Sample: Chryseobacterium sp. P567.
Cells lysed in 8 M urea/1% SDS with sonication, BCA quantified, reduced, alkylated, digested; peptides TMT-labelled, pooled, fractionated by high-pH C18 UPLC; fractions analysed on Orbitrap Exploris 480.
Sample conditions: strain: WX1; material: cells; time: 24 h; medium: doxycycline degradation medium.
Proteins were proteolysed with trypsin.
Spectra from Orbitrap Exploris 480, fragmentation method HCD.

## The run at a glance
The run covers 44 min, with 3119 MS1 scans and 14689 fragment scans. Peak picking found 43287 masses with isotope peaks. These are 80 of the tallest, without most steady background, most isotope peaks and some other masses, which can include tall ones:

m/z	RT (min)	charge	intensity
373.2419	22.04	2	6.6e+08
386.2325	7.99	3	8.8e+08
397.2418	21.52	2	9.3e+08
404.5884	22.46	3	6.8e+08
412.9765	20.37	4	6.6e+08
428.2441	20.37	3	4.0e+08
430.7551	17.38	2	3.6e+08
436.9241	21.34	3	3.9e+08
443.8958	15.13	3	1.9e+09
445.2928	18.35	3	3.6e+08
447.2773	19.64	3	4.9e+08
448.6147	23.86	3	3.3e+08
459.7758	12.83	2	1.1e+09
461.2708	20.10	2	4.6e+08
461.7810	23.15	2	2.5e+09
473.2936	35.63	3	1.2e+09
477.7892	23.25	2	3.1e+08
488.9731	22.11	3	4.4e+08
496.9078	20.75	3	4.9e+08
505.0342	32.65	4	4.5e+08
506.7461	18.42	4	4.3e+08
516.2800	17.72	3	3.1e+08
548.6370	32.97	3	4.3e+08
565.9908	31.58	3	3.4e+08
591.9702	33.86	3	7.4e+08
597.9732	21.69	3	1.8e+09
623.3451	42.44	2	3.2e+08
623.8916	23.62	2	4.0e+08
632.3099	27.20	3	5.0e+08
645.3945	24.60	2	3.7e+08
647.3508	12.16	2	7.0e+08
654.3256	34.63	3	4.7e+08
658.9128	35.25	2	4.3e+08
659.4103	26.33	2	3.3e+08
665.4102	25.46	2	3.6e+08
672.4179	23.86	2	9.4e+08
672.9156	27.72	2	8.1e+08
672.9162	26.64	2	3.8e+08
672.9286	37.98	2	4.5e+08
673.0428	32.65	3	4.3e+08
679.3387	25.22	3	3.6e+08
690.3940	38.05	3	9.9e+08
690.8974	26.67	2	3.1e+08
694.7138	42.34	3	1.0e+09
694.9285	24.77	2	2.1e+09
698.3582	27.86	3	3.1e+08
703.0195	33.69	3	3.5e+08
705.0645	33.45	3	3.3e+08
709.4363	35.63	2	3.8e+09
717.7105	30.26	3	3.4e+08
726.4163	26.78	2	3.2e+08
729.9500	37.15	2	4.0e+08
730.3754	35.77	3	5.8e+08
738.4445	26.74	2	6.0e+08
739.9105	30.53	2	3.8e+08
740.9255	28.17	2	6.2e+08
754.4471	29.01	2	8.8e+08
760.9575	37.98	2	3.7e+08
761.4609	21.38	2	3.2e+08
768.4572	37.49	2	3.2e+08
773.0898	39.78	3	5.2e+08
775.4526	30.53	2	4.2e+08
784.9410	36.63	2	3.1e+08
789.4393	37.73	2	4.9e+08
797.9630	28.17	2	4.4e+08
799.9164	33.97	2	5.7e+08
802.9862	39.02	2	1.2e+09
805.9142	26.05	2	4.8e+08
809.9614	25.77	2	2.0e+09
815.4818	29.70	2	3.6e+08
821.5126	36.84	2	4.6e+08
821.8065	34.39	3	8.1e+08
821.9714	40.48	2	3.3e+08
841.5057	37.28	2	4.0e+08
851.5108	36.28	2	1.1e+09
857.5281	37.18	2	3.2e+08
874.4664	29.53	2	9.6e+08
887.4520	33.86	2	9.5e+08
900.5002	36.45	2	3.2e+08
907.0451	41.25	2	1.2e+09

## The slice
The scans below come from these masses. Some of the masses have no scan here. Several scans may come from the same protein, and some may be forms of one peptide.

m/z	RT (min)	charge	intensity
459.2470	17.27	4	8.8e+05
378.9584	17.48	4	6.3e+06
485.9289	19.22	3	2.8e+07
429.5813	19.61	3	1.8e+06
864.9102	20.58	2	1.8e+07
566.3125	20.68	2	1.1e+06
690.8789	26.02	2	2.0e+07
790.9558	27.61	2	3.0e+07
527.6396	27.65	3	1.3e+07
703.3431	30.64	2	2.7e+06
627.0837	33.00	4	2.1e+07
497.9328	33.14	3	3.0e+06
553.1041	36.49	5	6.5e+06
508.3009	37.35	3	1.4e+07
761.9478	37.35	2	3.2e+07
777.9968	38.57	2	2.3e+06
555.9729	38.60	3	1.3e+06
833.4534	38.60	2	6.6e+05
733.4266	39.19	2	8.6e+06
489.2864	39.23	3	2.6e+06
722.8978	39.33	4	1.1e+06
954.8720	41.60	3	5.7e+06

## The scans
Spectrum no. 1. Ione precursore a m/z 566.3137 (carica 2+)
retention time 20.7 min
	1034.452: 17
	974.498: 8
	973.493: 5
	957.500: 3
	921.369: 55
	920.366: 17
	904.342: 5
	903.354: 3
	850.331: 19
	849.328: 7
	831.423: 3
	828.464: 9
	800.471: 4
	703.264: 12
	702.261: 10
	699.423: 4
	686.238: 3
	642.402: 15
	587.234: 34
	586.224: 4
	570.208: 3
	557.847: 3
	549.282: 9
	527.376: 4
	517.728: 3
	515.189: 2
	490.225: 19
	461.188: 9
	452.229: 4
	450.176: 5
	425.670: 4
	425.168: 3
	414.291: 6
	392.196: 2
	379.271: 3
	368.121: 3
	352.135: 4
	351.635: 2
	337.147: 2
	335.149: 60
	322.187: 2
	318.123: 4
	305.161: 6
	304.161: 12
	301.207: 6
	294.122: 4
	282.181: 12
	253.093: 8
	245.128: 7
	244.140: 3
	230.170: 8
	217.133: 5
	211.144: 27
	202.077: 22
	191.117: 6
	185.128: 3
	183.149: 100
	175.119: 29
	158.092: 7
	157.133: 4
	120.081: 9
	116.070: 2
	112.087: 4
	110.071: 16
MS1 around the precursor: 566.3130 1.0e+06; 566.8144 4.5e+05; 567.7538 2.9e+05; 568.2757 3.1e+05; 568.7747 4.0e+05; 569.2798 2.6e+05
First choice: [TMT6plex]-AILDGEER
Probability correct: 0.99
Protein: histidine kinase (EU348_16670, A0A411DQR1, Chryseobacterium indologenes)
Peaks accounted for:
175.119 → y1
304.161 → y2
490.225 → y4
831.423 → y7
301.207 → b1
414.291 → b2
527.376 → b3
642.402 → b4
699.423 → b5
828.464 → b6
957.500 → b7
158.092 → y1-NH3
294.122 → y5-H2O^2
800.471 → a6
112.087 → imm(R-NH3)
230.170 → intact tag

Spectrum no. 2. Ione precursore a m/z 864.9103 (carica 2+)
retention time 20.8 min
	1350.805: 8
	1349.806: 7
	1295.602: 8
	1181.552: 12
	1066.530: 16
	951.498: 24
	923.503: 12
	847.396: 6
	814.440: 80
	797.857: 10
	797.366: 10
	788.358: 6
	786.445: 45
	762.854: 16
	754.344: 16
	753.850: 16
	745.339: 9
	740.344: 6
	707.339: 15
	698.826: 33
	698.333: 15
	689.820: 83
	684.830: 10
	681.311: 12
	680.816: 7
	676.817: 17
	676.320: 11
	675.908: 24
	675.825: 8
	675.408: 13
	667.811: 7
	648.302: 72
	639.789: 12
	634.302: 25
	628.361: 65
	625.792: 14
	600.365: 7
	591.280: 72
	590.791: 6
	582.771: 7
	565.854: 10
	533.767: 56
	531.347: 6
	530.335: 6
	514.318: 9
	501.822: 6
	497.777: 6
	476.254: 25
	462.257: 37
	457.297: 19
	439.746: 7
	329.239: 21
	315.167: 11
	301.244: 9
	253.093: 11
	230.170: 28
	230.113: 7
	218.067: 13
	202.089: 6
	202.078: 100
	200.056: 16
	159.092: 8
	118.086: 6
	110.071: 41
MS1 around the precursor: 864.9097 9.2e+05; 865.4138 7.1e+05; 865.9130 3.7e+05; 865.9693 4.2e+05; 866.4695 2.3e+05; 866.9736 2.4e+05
First choice: [TMT6plex]-VQGNWHDDNTQSV
Probability correct: 0.99
Protein: 3-deoxy-D-manno-octulosonate 8-phosphate phosphatase (AOB46_14215, A0A0N0IVJ8, Chryseobacterium indologenes)
Peaks accounted for:
118.086 → y1
329.239 → b1
457.297 → b2
514.318 → b3
628.361 → b4
814.440 → b5
951.498 → b6
476.254 → b6^2
1066.530 → b7
533.767 → b7^2
1181.552 → b8
591.280 → b8^2
1295.602 → b9
648.302 → b9^2
698.826 → b10^2
762.854 → b11^2
315.167 → y3-H2O
582.771 → b8-NH3^2
639.789 → b9-NH3^2
689.820 → b10-H2O^2
753.850 → b11-H2O^2
754.344 → b11-NH3^2
797.366 → b12-H2O^2
797.857 → b12-NH3^2
301.244 → a1
600.365 → a4
786.445 → a5
923.503 → a6
230.113 → internal-TQ
253.093 → internal-HD
110.071 → imm(H)
159.092 → imm(W)
230.170 → intact tag

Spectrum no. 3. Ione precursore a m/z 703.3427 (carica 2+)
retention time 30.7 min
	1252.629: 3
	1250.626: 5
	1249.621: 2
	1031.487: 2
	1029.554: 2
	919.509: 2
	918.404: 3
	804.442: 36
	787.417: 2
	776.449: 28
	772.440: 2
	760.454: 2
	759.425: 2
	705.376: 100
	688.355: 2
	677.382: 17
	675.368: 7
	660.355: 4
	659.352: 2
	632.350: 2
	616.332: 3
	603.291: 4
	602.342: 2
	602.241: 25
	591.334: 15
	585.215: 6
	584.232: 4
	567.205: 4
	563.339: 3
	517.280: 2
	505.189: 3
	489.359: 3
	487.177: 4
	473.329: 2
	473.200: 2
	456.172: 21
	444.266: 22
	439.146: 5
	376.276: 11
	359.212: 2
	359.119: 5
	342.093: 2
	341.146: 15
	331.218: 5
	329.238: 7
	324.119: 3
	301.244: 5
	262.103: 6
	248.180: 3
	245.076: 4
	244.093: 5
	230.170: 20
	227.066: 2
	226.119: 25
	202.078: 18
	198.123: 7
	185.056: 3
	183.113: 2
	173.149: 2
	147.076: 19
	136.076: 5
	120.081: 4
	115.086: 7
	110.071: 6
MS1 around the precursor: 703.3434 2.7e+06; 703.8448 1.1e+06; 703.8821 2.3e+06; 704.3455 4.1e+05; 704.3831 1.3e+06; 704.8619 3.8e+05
First choice: [TMT6plex]-VDFNVPQDDQ
Probability correct: 0.99
Protein: Phosphoglycerate kinase (pgk, A0AAD0YX95, Chryseobacterium indologenes)
Peaks accounted for:
147.076 → y1
262.103 → y2
505.189 → y4
602.241 → y5
329.238 → b1
444.266 → b2
591.334 → b3
705.376 → b4
804.442 → b5
1029.554 → b7
244.093 → y2-H2O
245.076 → y2-NH3
359.119 → y3-H2O
487.177 → y4-H2O
584.232 → y5-H2O
585.215 → y5-NH3
688.355 → b4-NH3
787.417 → b5-NH3
301.244 → a1
563.339 → a3
677.382 → a4
776.449 → a5
198.123 → internal-PQ-CO
226.119 → internal-PQ
341.146 → internal-PQD
456.172 → internal-PQDD
120.081 → imm(F)
230.170 → intact tag

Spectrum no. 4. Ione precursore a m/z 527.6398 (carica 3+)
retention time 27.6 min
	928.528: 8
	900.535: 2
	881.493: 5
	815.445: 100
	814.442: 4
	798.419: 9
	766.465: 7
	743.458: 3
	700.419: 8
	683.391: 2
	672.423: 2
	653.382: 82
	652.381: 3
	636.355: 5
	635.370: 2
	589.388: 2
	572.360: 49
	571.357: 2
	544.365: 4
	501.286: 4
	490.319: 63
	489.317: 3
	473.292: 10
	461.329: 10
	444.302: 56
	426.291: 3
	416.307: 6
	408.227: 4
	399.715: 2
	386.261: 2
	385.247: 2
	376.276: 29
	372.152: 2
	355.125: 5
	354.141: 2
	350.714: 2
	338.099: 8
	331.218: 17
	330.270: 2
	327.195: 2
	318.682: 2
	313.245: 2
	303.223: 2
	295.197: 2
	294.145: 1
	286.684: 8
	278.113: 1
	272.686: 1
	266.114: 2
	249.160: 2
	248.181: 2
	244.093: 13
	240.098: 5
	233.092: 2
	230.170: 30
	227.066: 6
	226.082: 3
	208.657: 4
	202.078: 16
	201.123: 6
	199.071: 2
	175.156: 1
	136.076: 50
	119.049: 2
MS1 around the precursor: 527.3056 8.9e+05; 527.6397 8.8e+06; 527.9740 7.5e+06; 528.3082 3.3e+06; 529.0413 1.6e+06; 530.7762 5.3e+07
First choice: [TMT6plex]-TIQQDIYNK[TMT6plex]
Probability correct: 0.99
Protein: Proline--tRNA ligase (proS, A0A1N7NHM6, Chryseobacterium gambrini)
Peaks accounted for:
376.276 → y1
490.319 → y2
653.382 → y3
327.195 → y3^2
766.465 → y4
881.493 → y5
331.218 → b1
444.302 → b2
572.360 → b3
700.419 → b4
815.445 → b5
928.528 → b6
473.292 → y2-NH3
635.370 → y3-H2O
636.355 → y3-NH3
318.682 → y3-NH3^2
426.291 → b2-H2O
683.391 → b4-NH3
798.419 → b5-NH3
303.223 → a1
416.307 → a2
544.365 → a3
672.423 → a4
900.535 → a6
244.093 → internal-QD
278.113 → internal-YN
372.152 → internal-QQD
136.076 → imm(Y)
230.170 → intact tag

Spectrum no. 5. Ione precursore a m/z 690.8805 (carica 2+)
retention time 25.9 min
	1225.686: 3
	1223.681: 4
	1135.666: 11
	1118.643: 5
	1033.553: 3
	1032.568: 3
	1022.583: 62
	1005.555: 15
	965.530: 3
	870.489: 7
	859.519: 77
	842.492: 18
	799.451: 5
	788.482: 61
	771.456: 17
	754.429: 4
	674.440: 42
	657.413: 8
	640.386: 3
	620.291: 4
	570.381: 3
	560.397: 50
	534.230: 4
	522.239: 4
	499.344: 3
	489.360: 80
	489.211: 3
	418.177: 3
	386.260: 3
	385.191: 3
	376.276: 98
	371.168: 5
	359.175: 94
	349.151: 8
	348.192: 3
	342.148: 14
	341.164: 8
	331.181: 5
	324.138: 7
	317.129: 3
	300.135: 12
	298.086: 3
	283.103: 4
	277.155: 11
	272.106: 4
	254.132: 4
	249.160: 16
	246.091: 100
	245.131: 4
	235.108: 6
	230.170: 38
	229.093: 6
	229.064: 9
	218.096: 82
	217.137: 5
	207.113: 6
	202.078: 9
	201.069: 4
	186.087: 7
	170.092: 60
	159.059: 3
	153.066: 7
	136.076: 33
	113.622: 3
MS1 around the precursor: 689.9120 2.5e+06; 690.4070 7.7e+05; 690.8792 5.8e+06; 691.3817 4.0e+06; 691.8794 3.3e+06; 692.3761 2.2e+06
First choice: NMLYANNALK[TMT6plex]
Probability correct: 0.99
Protein: Uncharacterized protein (EU348_18085, A0A411DRI6, Chryseobacterium indologenes)
Peaks accounted for:
376.276 → y1
489.360 → y2
560.397 → y3
674.440 → y4
788.482 → y5
859.519 → y6
1022.583 → y7
1135.666 → y8
246.091 → b2
359.175 → b3
522.239 → b4
657.413 → y4-NH3
771.456 → y5-NH3
842.492 → y6-NH3
1005.555 → y7-NH3
1118.643 → y8-NH3
229.064 → b2-NH3
341.164 → b3-H2O
342.148 → b3-NH3
218.096 → a2
331.181 → a3
186.087 → internal-AN
207.113 → internal-YA-CO
217.137 → internal-ML-CO
229.093 → internal-NN
235.108 → internal-YA
245.131 → internal-ML
249.160 → internal-LY-CO
277.155 → internal-LY
348.192 → internal-LYA
349.151 → internal-YAN
371.168 → internal-ANNA
136.076 → imm(Y)
230.170 → intact tag

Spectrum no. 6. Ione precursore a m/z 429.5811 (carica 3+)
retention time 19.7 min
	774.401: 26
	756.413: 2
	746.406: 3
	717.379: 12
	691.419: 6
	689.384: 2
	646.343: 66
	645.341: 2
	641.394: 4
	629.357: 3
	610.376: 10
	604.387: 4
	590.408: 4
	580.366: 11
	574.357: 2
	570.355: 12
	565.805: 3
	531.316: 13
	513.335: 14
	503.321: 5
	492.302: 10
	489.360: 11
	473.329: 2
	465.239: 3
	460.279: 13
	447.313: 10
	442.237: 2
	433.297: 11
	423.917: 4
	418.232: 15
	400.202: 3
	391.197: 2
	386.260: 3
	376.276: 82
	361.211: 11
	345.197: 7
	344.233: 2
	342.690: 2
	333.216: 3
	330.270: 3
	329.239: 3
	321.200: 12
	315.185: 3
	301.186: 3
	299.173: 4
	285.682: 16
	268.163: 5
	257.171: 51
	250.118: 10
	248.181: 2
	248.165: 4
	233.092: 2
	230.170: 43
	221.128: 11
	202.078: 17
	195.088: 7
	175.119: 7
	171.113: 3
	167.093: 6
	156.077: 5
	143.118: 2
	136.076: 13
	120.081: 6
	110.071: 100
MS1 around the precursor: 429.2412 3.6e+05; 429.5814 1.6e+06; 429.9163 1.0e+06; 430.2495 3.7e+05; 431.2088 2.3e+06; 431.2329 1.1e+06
First choice: [TMT6plex]-MGLDAGHK[TMT6plex]
Probability correct: 0.99
Protein: Phosphoglycerate kinase (pgk, A0AAD0YX95, Chryseobacterium indologenes)
Peaks accounted for:
376.276 → y1
513.335 → y2
257.171 → y2^2
570.355 → y3
285.682 → y3^2
641.394 → y4
321.200 → y4^2
756.413 → y5
361.211 → b1
418.232 → b2
531.316 → b3
646.343 → b4
717.379 → b5
774.401 → b6
333.216 → a1
503.321 → a3
689.384 → a5
746.406 → a6
143.118 → internal-GL-CO
167.093 → internal-GH-CO
171.113 → internal-GL
195.088 → internal-GH
110.071 → imm(H)
230.170 → intact tag

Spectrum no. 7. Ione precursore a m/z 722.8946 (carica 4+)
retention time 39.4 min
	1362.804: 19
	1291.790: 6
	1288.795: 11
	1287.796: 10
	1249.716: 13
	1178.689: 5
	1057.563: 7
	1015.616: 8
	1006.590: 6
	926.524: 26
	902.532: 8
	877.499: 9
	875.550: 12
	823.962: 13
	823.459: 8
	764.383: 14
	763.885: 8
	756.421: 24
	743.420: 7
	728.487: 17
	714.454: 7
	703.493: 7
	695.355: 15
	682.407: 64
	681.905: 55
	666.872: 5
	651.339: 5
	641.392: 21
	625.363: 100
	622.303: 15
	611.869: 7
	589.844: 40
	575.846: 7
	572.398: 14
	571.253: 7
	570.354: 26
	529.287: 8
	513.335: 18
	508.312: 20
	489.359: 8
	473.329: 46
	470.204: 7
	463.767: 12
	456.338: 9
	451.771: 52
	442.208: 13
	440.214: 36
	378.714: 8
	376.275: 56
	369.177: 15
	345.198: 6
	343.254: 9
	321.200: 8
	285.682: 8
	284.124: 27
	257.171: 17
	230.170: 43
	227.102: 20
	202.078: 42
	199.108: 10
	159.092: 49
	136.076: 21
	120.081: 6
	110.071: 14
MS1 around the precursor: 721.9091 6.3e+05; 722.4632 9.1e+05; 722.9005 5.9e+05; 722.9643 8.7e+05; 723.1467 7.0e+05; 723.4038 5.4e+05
Compared with scan 6, this peptide measures about 1601.83 Da heavier. The peaks in common include that scan's y1, y2, y2^2, y3, y3^2, y4, y4^2 and y5.
First choice: [TMT6plex]-K[TMT6plex]EADIYAIPEGWMGLDAGHK[TMT6plex]
Probability correct: 0.99
Protein: Phosphoglycerate kinase (pgk, A0AAD0YX95, Chryseobacterium indologenes)
Peaks accounted for:
376.275 → y1
513.335 → y2
257.171 → y2^2
570.354 → y3
285.682 → y3^2
641.392 → y4
321.200 → y4^2
756.421 → y5
378.714 → y5^2
926.524 → y7
463.767 → y7^2
1057.563 → y8
529.287 → y8^2
763.885 → y12^2
902.532 → b4
451.771 → b4^2
1015.616 → b5
508.312 → b5^2
1178.689 → b6
589.844 → b6^2
1249.716 → b7
625.363 → b7^2
1362.804 → b8
681.905 → b8^2
823.459 → b11^2
199.108 → internal-PE-CO
227.102 → internal-PE
284.124 → internal-PEG
470.204 → internal-PEGW
110.071 → imm(H)
136.076 → imm(Y)
159.092 → imm(W)
230.170 → intact tag
682.407 → b8^2 M+1
764.383 → y12^2 M+1
823.962 → b11^2 M+1

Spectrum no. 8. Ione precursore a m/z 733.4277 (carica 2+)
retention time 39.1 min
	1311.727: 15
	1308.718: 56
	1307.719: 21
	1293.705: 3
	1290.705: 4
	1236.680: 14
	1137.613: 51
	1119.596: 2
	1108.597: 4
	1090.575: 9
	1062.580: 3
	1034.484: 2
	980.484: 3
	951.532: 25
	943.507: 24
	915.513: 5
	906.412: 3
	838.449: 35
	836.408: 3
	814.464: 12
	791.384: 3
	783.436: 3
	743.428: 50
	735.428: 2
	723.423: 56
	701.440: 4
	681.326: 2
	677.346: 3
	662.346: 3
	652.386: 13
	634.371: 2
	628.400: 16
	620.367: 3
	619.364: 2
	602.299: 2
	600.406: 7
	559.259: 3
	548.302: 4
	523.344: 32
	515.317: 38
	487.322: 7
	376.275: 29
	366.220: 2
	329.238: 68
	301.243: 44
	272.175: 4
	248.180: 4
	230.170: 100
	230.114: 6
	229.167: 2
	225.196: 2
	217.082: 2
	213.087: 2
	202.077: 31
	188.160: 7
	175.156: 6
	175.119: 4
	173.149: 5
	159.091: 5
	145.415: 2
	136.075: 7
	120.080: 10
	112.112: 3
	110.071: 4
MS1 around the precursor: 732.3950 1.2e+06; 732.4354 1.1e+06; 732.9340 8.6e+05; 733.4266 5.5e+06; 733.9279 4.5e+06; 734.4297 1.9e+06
First choice: [TMT6plex]-VWIDAEFK[TMT6plex]
Probability correct: 0.99
Protein: SufE family protein (EG352_15120, A0A1Z3W6A3, Chryseobacterium indologenes)
Peaks accounted for:
376.275 → y1
523.344 → y2
652.386 → y3
723.423 → y4
838.449 → y5
951.532 → y6
1137.613 → y7
329.238 → b1
515.317 → b2
628.400 → b3
743.428 → b4
814.464 → b5
943.507 → b6
1090.575 → b7
634.371 → y3-H2O
1119.596 → y7-H2O
301.243 → a1
487.322 → a2
600.406 → a3
915.513 → a6
1062.580 → a7
120.080 → imm(F)
159.091 → imm(W)
230.170 → intact tag

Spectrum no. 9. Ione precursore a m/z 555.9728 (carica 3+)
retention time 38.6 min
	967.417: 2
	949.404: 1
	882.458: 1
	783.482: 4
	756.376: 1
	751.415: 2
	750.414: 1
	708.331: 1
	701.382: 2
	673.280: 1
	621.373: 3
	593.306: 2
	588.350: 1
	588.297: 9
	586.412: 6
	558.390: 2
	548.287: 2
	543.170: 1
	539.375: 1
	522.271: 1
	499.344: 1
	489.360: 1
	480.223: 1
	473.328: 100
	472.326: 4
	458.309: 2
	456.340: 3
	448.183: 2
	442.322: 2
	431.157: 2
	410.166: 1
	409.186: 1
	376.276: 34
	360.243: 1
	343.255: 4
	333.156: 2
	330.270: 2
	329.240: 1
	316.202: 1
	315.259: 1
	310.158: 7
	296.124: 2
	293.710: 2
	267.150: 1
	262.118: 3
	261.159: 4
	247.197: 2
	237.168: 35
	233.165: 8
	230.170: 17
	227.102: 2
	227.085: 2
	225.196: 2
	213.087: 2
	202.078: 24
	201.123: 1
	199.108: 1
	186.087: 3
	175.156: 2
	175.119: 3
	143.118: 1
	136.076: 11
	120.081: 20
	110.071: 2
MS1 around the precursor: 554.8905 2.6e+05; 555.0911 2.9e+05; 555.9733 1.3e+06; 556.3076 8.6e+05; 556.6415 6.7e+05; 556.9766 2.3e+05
First choice: LFFNADSDGILPK[TMT6plex]
Probability correct: 0.99
Protein: SufE family protein (EG352_15120, A0A1Z3W6A3, Chryseobacterium indologenes)
Peaks accounted for:
376.276 → y1
473.328 → y2
237.168 → y2^2
586.412 → y3
293.710 → y3^2
261.159 → b2
522.271 → b4
593.306 → b5
708.331 → b6
967.417 → b9
949.404 → b9-H2O
233.165 → a2
186.087 → internal-NA
262.118 → internal-FN
333.156 → internal-FNA
409.186 → internal-FFN
448.183 → internal-FNAD
480.223 → internal-FFNA
120.081 → imm(F)
230.170 → intact tag

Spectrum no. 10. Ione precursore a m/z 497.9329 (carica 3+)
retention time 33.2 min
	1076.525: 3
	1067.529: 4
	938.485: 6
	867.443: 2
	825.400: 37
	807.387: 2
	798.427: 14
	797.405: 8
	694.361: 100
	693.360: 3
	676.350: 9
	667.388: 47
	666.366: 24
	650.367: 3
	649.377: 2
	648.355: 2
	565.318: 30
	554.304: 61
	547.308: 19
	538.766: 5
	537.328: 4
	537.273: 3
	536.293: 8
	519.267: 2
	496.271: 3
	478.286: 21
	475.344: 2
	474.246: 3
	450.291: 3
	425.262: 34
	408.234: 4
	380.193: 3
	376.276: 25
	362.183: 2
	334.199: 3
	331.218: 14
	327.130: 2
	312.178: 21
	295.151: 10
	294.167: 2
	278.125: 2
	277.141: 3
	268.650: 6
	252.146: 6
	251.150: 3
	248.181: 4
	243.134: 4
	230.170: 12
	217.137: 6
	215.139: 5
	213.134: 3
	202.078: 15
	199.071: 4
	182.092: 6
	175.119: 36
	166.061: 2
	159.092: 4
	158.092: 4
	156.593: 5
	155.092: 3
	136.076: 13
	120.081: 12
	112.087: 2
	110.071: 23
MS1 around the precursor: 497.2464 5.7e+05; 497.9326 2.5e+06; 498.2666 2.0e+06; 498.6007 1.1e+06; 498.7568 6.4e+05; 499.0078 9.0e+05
First choice: [TMT6plex]-TFSEMLEIHR
Probability correct: 0.99
Protein: PLP-dependent aminotransferase family protein (EG352_03205, A0AAD0YTH6, Chryseobacterium indologenes)
Peaks accounted for:
175.119 → y1
312.178 → y2
156.593 → y2^2
425.262 → y3
213.134 → y3^2
554.304 → y4
667.388 → y5
334.199 → y5^2
798.427 → y6
331.218 → b1
478.286 → b2
565.318 → b3
694.361 → b4
825.400 → b5
938.485 → b6
1067.529 → b7
158.092 → y1-NH3
294.167 → y2-H2O
295.151 → y2-NH3
408.234 → y3-NH3
536.293 → y4-H2O
537.273 → y4-NH3
268.650 → y4-H2O^2
649.377 → y5-H2O
650.367 → y5-NH3
547.308 → b3-H2O
676.350 → b4-H2O
807.387 → b5-H2O
450.291 → a2
537.328 → a3
666.366 → a4
797.405 → a5
215.139 → internal-LE-CO
243.134 → internal-LE
251.150 → internal-IH
362.183 → internal-EIH-H2O
380.193 → internal-EIH
110.071 → imm(H)
112.087 → imm(R-NH3)
120.081 → imm(F)
230.170 → intact tag

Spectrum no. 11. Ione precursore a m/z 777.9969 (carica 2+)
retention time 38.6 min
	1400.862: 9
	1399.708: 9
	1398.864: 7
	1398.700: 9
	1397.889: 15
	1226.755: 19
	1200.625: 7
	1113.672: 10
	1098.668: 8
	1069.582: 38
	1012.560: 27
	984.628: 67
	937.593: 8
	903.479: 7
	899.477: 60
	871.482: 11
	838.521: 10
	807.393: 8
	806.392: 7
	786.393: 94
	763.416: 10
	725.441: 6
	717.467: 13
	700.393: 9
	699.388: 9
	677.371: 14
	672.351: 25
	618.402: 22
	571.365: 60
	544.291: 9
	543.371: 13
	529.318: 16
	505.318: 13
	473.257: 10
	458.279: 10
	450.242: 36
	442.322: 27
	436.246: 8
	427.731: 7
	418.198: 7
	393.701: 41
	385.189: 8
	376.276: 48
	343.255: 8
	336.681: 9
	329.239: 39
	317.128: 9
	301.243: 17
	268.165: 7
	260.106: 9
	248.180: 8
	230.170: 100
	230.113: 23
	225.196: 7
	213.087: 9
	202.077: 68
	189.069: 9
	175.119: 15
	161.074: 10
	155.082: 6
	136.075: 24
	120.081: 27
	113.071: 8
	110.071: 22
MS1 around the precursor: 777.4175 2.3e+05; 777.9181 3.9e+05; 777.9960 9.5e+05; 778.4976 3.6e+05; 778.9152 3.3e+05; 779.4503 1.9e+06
First choice: [TMT6plex]-VLEPGIVLEK[TMT6plex]
Probability correct: 0.99
Protein: Glycosyhydrolase (EU348_20780, A0A411DSW4, Chryseobacterium indologenes)
Peaks accounted for:
376.276 → y1
505.318 → y2
618.402 → y3
717.467 → y4
984.628 → y7
1113.672 → y8
1226.755 → y9
329.239 → b1
442.322 → b2
571.365 → b3
725.441 → b5
838.521 → b6
937.593 → b7
301.243 → a1
543.371 → a3
268.165 → internal-PGI
230.170 → intact tag

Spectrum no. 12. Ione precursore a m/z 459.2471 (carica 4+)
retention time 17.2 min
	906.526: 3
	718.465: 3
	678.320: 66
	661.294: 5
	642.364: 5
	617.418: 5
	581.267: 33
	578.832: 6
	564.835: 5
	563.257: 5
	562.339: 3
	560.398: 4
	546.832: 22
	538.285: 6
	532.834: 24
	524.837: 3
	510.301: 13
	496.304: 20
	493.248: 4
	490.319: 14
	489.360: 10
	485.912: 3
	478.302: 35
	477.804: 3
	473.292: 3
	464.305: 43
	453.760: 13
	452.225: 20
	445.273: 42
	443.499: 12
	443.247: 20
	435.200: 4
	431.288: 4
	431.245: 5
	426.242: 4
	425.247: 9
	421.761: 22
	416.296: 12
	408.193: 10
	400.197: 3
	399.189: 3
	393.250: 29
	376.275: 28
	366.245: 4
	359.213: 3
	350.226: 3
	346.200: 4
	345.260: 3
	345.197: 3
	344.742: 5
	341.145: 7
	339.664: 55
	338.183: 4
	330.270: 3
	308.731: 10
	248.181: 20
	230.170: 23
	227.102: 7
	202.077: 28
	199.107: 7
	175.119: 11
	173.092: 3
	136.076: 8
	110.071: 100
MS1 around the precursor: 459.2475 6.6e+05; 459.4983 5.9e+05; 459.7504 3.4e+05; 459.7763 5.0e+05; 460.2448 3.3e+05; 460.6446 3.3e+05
First choice: [TMT6plex]-M[Oxidation]K[TMT6plex]N[Deamidated]GIHPENYR
Probability correct: 0.99
Protein: Large ribosomal subunit protein bL31B (rpmE2, A0A1Z3W578, Chryseobacterium indologenes)
Peaks accounted for:
175.119 → y1
338.183 → y2
452.225 → y3
581.267 → y4
678.320 → y5
339.664 → y5^2
408.193 → y6^2
493.248 → y8^2
425.247 → b3^2
453.760 → b4^2
510.301 → b5^2
578.832 → b6^2
435.200 → y3-NH3
563.257 → y4-H2O
661.294 → y5-NH3
399.189 → y6-H2O^2
443.247 → parent-CH4SO^4
199.107 → internal-PE-CO
227.102 → internal-PE
341.145 → internal-PEN
473.292 → internal-K[TMT6plex]N[Deamidated]
110.071 → imm(H)
136.076 → imm(Y)
230.170 → intact tag
443.499 → parent-CH4SO^4 M+1

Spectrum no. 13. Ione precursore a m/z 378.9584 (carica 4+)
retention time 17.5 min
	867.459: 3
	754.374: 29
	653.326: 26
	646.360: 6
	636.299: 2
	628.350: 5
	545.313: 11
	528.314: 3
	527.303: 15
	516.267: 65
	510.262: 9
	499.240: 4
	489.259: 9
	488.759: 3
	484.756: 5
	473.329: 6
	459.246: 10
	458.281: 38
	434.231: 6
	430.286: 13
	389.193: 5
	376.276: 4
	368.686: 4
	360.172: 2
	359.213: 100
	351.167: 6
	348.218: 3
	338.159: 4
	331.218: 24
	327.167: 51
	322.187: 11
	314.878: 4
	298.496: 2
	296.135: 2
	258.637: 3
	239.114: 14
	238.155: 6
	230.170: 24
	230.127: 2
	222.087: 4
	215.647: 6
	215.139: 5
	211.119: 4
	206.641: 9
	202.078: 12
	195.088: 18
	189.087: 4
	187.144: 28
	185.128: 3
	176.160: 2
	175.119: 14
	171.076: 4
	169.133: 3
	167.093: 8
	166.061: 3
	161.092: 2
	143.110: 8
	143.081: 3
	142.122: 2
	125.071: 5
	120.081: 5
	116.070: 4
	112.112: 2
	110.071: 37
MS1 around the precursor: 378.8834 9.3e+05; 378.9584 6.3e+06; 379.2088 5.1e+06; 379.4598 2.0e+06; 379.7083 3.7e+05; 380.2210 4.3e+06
First choice: [TMT6plex]-EVSTITHGHFR
Probability correct: 0.99
Protein: ADP-ribosylglycohydrolase family protein (EG352_14770, A0AAD0YX76, Chryseobacterium indologenes)
Peaks accounted for:
175.119 → y1
322.187 → y2
459.246 → y3
230.127 → y3^2
516.267 → y4
258.637 → y4^2
653.326 → y5
327.167 → y5^2
754.374 → y6
867.459 → y7
434.231 → y7^2
484.756 → y8^2
359.213 → b1
458.281 → b2
545.313 → b3
646.360 → b4
499.240 → y4-NH3
636.299 → y5-NH3
368.686 → y6-H2O^2
527.303 → b3-H2O
628.350 → b4-H2O
331.218 → a1
430.286 → a2
161.092 → internal-ST-CO
167.093 → internal-HG-CO
171.076 → internal-ST-H2O
187.144 → internal-TI-CO
189.087 → internal-ST
195.088 → internal-HG
211.119 → internal-TH-CO
215.139 → internal-TI
239.114 → internal-TH
296.135 → internal-THG
110.071 → imm(H)
120.081 → imm(F)
230.170 → intact tag

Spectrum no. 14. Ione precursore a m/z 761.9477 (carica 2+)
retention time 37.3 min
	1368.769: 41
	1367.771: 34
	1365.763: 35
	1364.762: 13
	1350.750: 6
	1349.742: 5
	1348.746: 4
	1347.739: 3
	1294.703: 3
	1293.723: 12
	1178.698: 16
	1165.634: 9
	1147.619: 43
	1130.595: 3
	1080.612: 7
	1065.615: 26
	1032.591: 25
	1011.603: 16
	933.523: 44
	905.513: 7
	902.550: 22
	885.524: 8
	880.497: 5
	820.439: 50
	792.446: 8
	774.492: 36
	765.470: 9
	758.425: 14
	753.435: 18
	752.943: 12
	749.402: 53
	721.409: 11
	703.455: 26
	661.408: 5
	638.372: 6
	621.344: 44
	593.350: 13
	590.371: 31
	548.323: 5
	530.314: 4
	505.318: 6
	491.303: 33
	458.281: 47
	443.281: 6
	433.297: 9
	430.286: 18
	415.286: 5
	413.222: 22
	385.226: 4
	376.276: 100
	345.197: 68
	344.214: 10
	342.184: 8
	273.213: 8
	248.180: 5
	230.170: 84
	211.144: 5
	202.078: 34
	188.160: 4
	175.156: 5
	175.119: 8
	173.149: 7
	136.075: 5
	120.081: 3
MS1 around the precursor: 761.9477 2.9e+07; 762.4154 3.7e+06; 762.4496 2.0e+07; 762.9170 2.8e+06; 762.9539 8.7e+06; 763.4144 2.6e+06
First choice: [TMT6plex]-DLYQALVDK[TMT6plex]
Probability correct: 0.99
Protein: Glyoxylate/hydroxypyruvate reductase B (EU348_10285, A0A411DMG2, Chryseobacterium indologenes)
Peaks accounted for:
376.276 → y1
491.303 → y2
590.371 → y3
703.455 → y4
774.492 → y5
902.550 → y6
1065.615 → y7
1178.698 → y8
345.197 → b1
458.281 → b2
621.344 → b3
749.402 → b4
820.439 → b5
933.523 → b6
1032.591 → b7
1147.619 → b8
885.524 → y6-NH3
1130.595 → b8-NH3
430.286 → a2
593.350 → a3
721.409 → a4
792.446 → a5
752.943 → parent-H2O^2
753.435 → parent-NH3^2
136.075 → imm(Y)
230.170 → intact tag

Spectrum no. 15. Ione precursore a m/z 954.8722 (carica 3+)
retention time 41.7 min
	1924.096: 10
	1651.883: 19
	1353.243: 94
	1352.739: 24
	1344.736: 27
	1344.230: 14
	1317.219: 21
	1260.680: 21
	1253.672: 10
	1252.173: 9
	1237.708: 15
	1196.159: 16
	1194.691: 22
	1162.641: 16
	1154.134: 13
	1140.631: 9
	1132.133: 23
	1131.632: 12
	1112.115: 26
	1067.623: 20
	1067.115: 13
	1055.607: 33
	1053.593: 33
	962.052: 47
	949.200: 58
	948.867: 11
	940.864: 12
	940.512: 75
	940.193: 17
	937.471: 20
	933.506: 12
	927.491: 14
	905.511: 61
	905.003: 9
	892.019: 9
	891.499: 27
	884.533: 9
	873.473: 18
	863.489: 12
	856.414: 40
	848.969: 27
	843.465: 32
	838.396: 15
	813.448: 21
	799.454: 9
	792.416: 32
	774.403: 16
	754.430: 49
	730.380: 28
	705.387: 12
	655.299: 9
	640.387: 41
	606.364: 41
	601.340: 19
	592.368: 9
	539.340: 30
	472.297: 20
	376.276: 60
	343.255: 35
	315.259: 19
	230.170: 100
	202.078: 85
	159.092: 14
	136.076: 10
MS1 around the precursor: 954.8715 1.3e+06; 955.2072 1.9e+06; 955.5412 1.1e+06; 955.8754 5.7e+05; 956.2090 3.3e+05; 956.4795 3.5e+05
First choice: [TMT6plex]-LEEELIVRPTSEAIIWNTYK[TMT6plex]
Probability correct: 0.99
Protein: Proline--tRNA ligase (proS, A0A1N7NHM6, Chryseobacterium gambrini)
Peaks accounted for:
376.276 → y1
539.340 → y2
640.387 → y3
754.430 → y4
940.512 → y5
1053.593 → y6
1237.708 → y8
1651.883 → y12
1067.115 → y16^2
1131.632 → y17^2
1196.159 → y18^2
1260.680 → y19^2
343.255 → b1
472.297 → b2
601.340 → b3
730.380 → b4
843.465 → b5
606.364 → b8^2
813.448 → b12^2
848.969 → b13^2
905.511 → b14^2
962.052 → b15^2
1112.115 → b17^2
1162.641 → b18^2
1252.173 → y19-NH3^2
1194.691 → b8-NH3
1154.134 → b18-NH3^2
315.259 → a1
948.867 → parent-H2O^3
949.200 → parent-NH3^3
136.076 → imm(Y)
159.092 → imm(W)
230.170 → intact tag
1067.623 → y16^2 M+1
1132.133 → y17^2 M+1

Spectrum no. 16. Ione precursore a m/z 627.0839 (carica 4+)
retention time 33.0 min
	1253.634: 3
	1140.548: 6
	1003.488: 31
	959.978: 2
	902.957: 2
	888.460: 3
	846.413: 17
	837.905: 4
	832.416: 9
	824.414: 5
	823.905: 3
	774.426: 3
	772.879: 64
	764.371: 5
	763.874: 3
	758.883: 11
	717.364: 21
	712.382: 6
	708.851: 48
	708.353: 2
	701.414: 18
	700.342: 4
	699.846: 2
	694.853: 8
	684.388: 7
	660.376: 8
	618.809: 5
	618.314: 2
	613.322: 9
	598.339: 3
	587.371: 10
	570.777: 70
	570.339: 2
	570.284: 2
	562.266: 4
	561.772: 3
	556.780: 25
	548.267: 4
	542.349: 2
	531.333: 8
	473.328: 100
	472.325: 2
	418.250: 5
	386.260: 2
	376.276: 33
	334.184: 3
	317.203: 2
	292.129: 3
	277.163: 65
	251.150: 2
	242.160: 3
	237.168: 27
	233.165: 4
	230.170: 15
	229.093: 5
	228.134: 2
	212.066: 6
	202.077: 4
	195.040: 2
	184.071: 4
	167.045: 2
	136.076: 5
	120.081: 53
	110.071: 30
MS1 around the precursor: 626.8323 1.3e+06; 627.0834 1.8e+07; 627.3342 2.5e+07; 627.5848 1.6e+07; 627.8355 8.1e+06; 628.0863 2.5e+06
First choice: [TMT6plex]-STIENNDHLYQFINNPK[TMT6plex]
Probability correct: 0.99
Protein: DNA polymerase I (polA, A0A411DN72, Chryseobacterium indologenes)
Peaks accounted for:
376.276 → y1
473.328 → y2
237.168 → y2^2
587.371 → y3
701.414 → y4
317.203 → b1
418.250 → b2
531.333 → b3
660.376 → b4
774.426 → b5
888.460 → b6
1003.488 → b7
1140.548 → b8
570.777 → b8^2
1253.634 → b9
708.851 → b10^2
772.879 → b11^2
846.413 → b12^2
902.957 → b13^2
959.978 → b14^2
570.339 → y3-NH3
684.388 → y4-NH3
561.772 → b8-H2O^2
562.266 → b8-NH3^2
618.314 → b9-H2O^2
618.809 → b9-NH3^2
699.846 → b10-H2O^2
700.342 → b10-NH3^2
763.874 → b11-H2O^2
764.371 → b11-NH3^2
837.905 → b12-NH3^2
228.134 → internal-IN
229.093 → internal-NN
251.150 → internal-HL
292.129 → internal-YQ
110.071 → imm(H)
120.081 → imm(F)
136.076 → imm(Y)
230.170 → intact tag

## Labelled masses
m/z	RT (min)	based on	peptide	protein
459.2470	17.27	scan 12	[TMT6plex]-M[Oxidation]K[TMT6plex]N[Deamidated]GIHPENYR	rpmE2
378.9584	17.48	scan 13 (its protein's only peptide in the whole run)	[TMT6plex]-EVSTITHGHFR	ADP-ribosylglycohydrolase family protein (A0AAD0YX76) (rests on one peptide)
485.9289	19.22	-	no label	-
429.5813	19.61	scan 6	[TMT6plex]-MGLDAGHK[TMT6plex]	pgk
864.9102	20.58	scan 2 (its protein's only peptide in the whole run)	[TMT6plex]-VQGNWHDDNTQSV	3-deoxy-D-manno-octulosonate 8-phosphate phosphatase (A0A0N0IVJ8) (rests on one peptide)
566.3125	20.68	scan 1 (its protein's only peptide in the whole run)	[TMT6plex]-AILDGEER	histidine kinase (A0A411DQR1) (rests on one peptide)
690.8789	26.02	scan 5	NMLYANNALK[TMT6plex]	Uncharacterized protein (A0A411DRI6)
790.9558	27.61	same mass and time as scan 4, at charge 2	[TMT6plex]-TIQQDIYNK[TMT6plex]	proS
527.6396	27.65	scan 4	[TMT6plex]-TIQQDIYNK[TMT6plex]	proS
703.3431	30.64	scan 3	[TMT6plex]-VDFNVPQDDQ	pgk
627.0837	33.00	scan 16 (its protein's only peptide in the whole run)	[TMT6plex]-STIENNDHLYQFINNPK[TMT6plex]	polA (rests on one peptide)
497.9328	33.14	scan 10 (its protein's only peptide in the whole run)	[TMT6plex]-TFSEMLEIHR	PLP-dependent aminotransferase family protein (A0AAD0YTH6) (rests on one peptide)
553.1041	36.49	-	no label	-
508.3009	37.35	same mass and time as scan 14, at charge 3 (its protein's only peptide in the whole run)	[TMT6plex]-DLYQALVDK[TMT6plex]	Glyoxylate/hydroxypyruvate reductase B (A0A411DMG2) (rests on one peptide)
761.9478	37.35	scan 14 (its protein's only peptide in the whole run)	[TMT6plex]-DLYQALVDK[TMT6plex]	Glyoxylate/hydroxypyruvate reductase B (A0A411DMG2) (rests on one peptide)
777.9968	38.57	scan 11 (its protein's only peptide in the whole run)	[TMT6plex]-VLEPGIVLEK[TMT6plex]	Glycosyhydrolase (A0A411DSW4) (rests on one peptide)
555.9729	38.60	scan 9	LFFNADSDGILPK[TMT6plex]	SufE family protein (A0A1Z3W6A3)
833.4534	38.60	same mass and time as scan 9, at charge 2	LFFNADSDGILPK[TMT6plex]	SufE family protein (A0A1Z3W6A3)
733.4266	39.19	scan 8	[TMT6plex]-VWIDAEFK[TMT6plex]	SufE family protein (A0A1Z3W6A3)
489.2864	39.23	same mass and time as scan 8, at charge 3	[TMT6plex]-VWIDAEFK[TMT6plex]	SufE family protein (A0A1Z3W6A3)
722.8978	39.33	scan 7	[TMT6plex]-K[TMT6plex]EADIYAIPEGWMGLDAGHK[TMT6plex]	pgk
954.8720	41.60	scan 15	[TMT6plex]-LEEELIVRPTSEAIIWNTYK[TMT6plex]	proS

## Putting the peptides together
- Scans 3, 6 and 7: 3 peptides of Phosphoglycerate kinase (pgk, A0AAD0YX95, Chryseobacterium indologenes). These scans cover residues 18-27 and 280-299 of its 396 residues.
- Scans 4 and 15: 2 peptides of Proline--tRNA ligase (proS, A0A1N7NHM6, Chryseobacterium gambrini). These scans cover residues 114-133 and 401-409 of its 491 residues.
- Scans 8 and 9: 2 peptides of SufE family protein (EG352_15120, A0A1Z3W6A3, Chryseobacterium indologenes). These scans cover residues 55-62 and 66-78 of its 139 residues.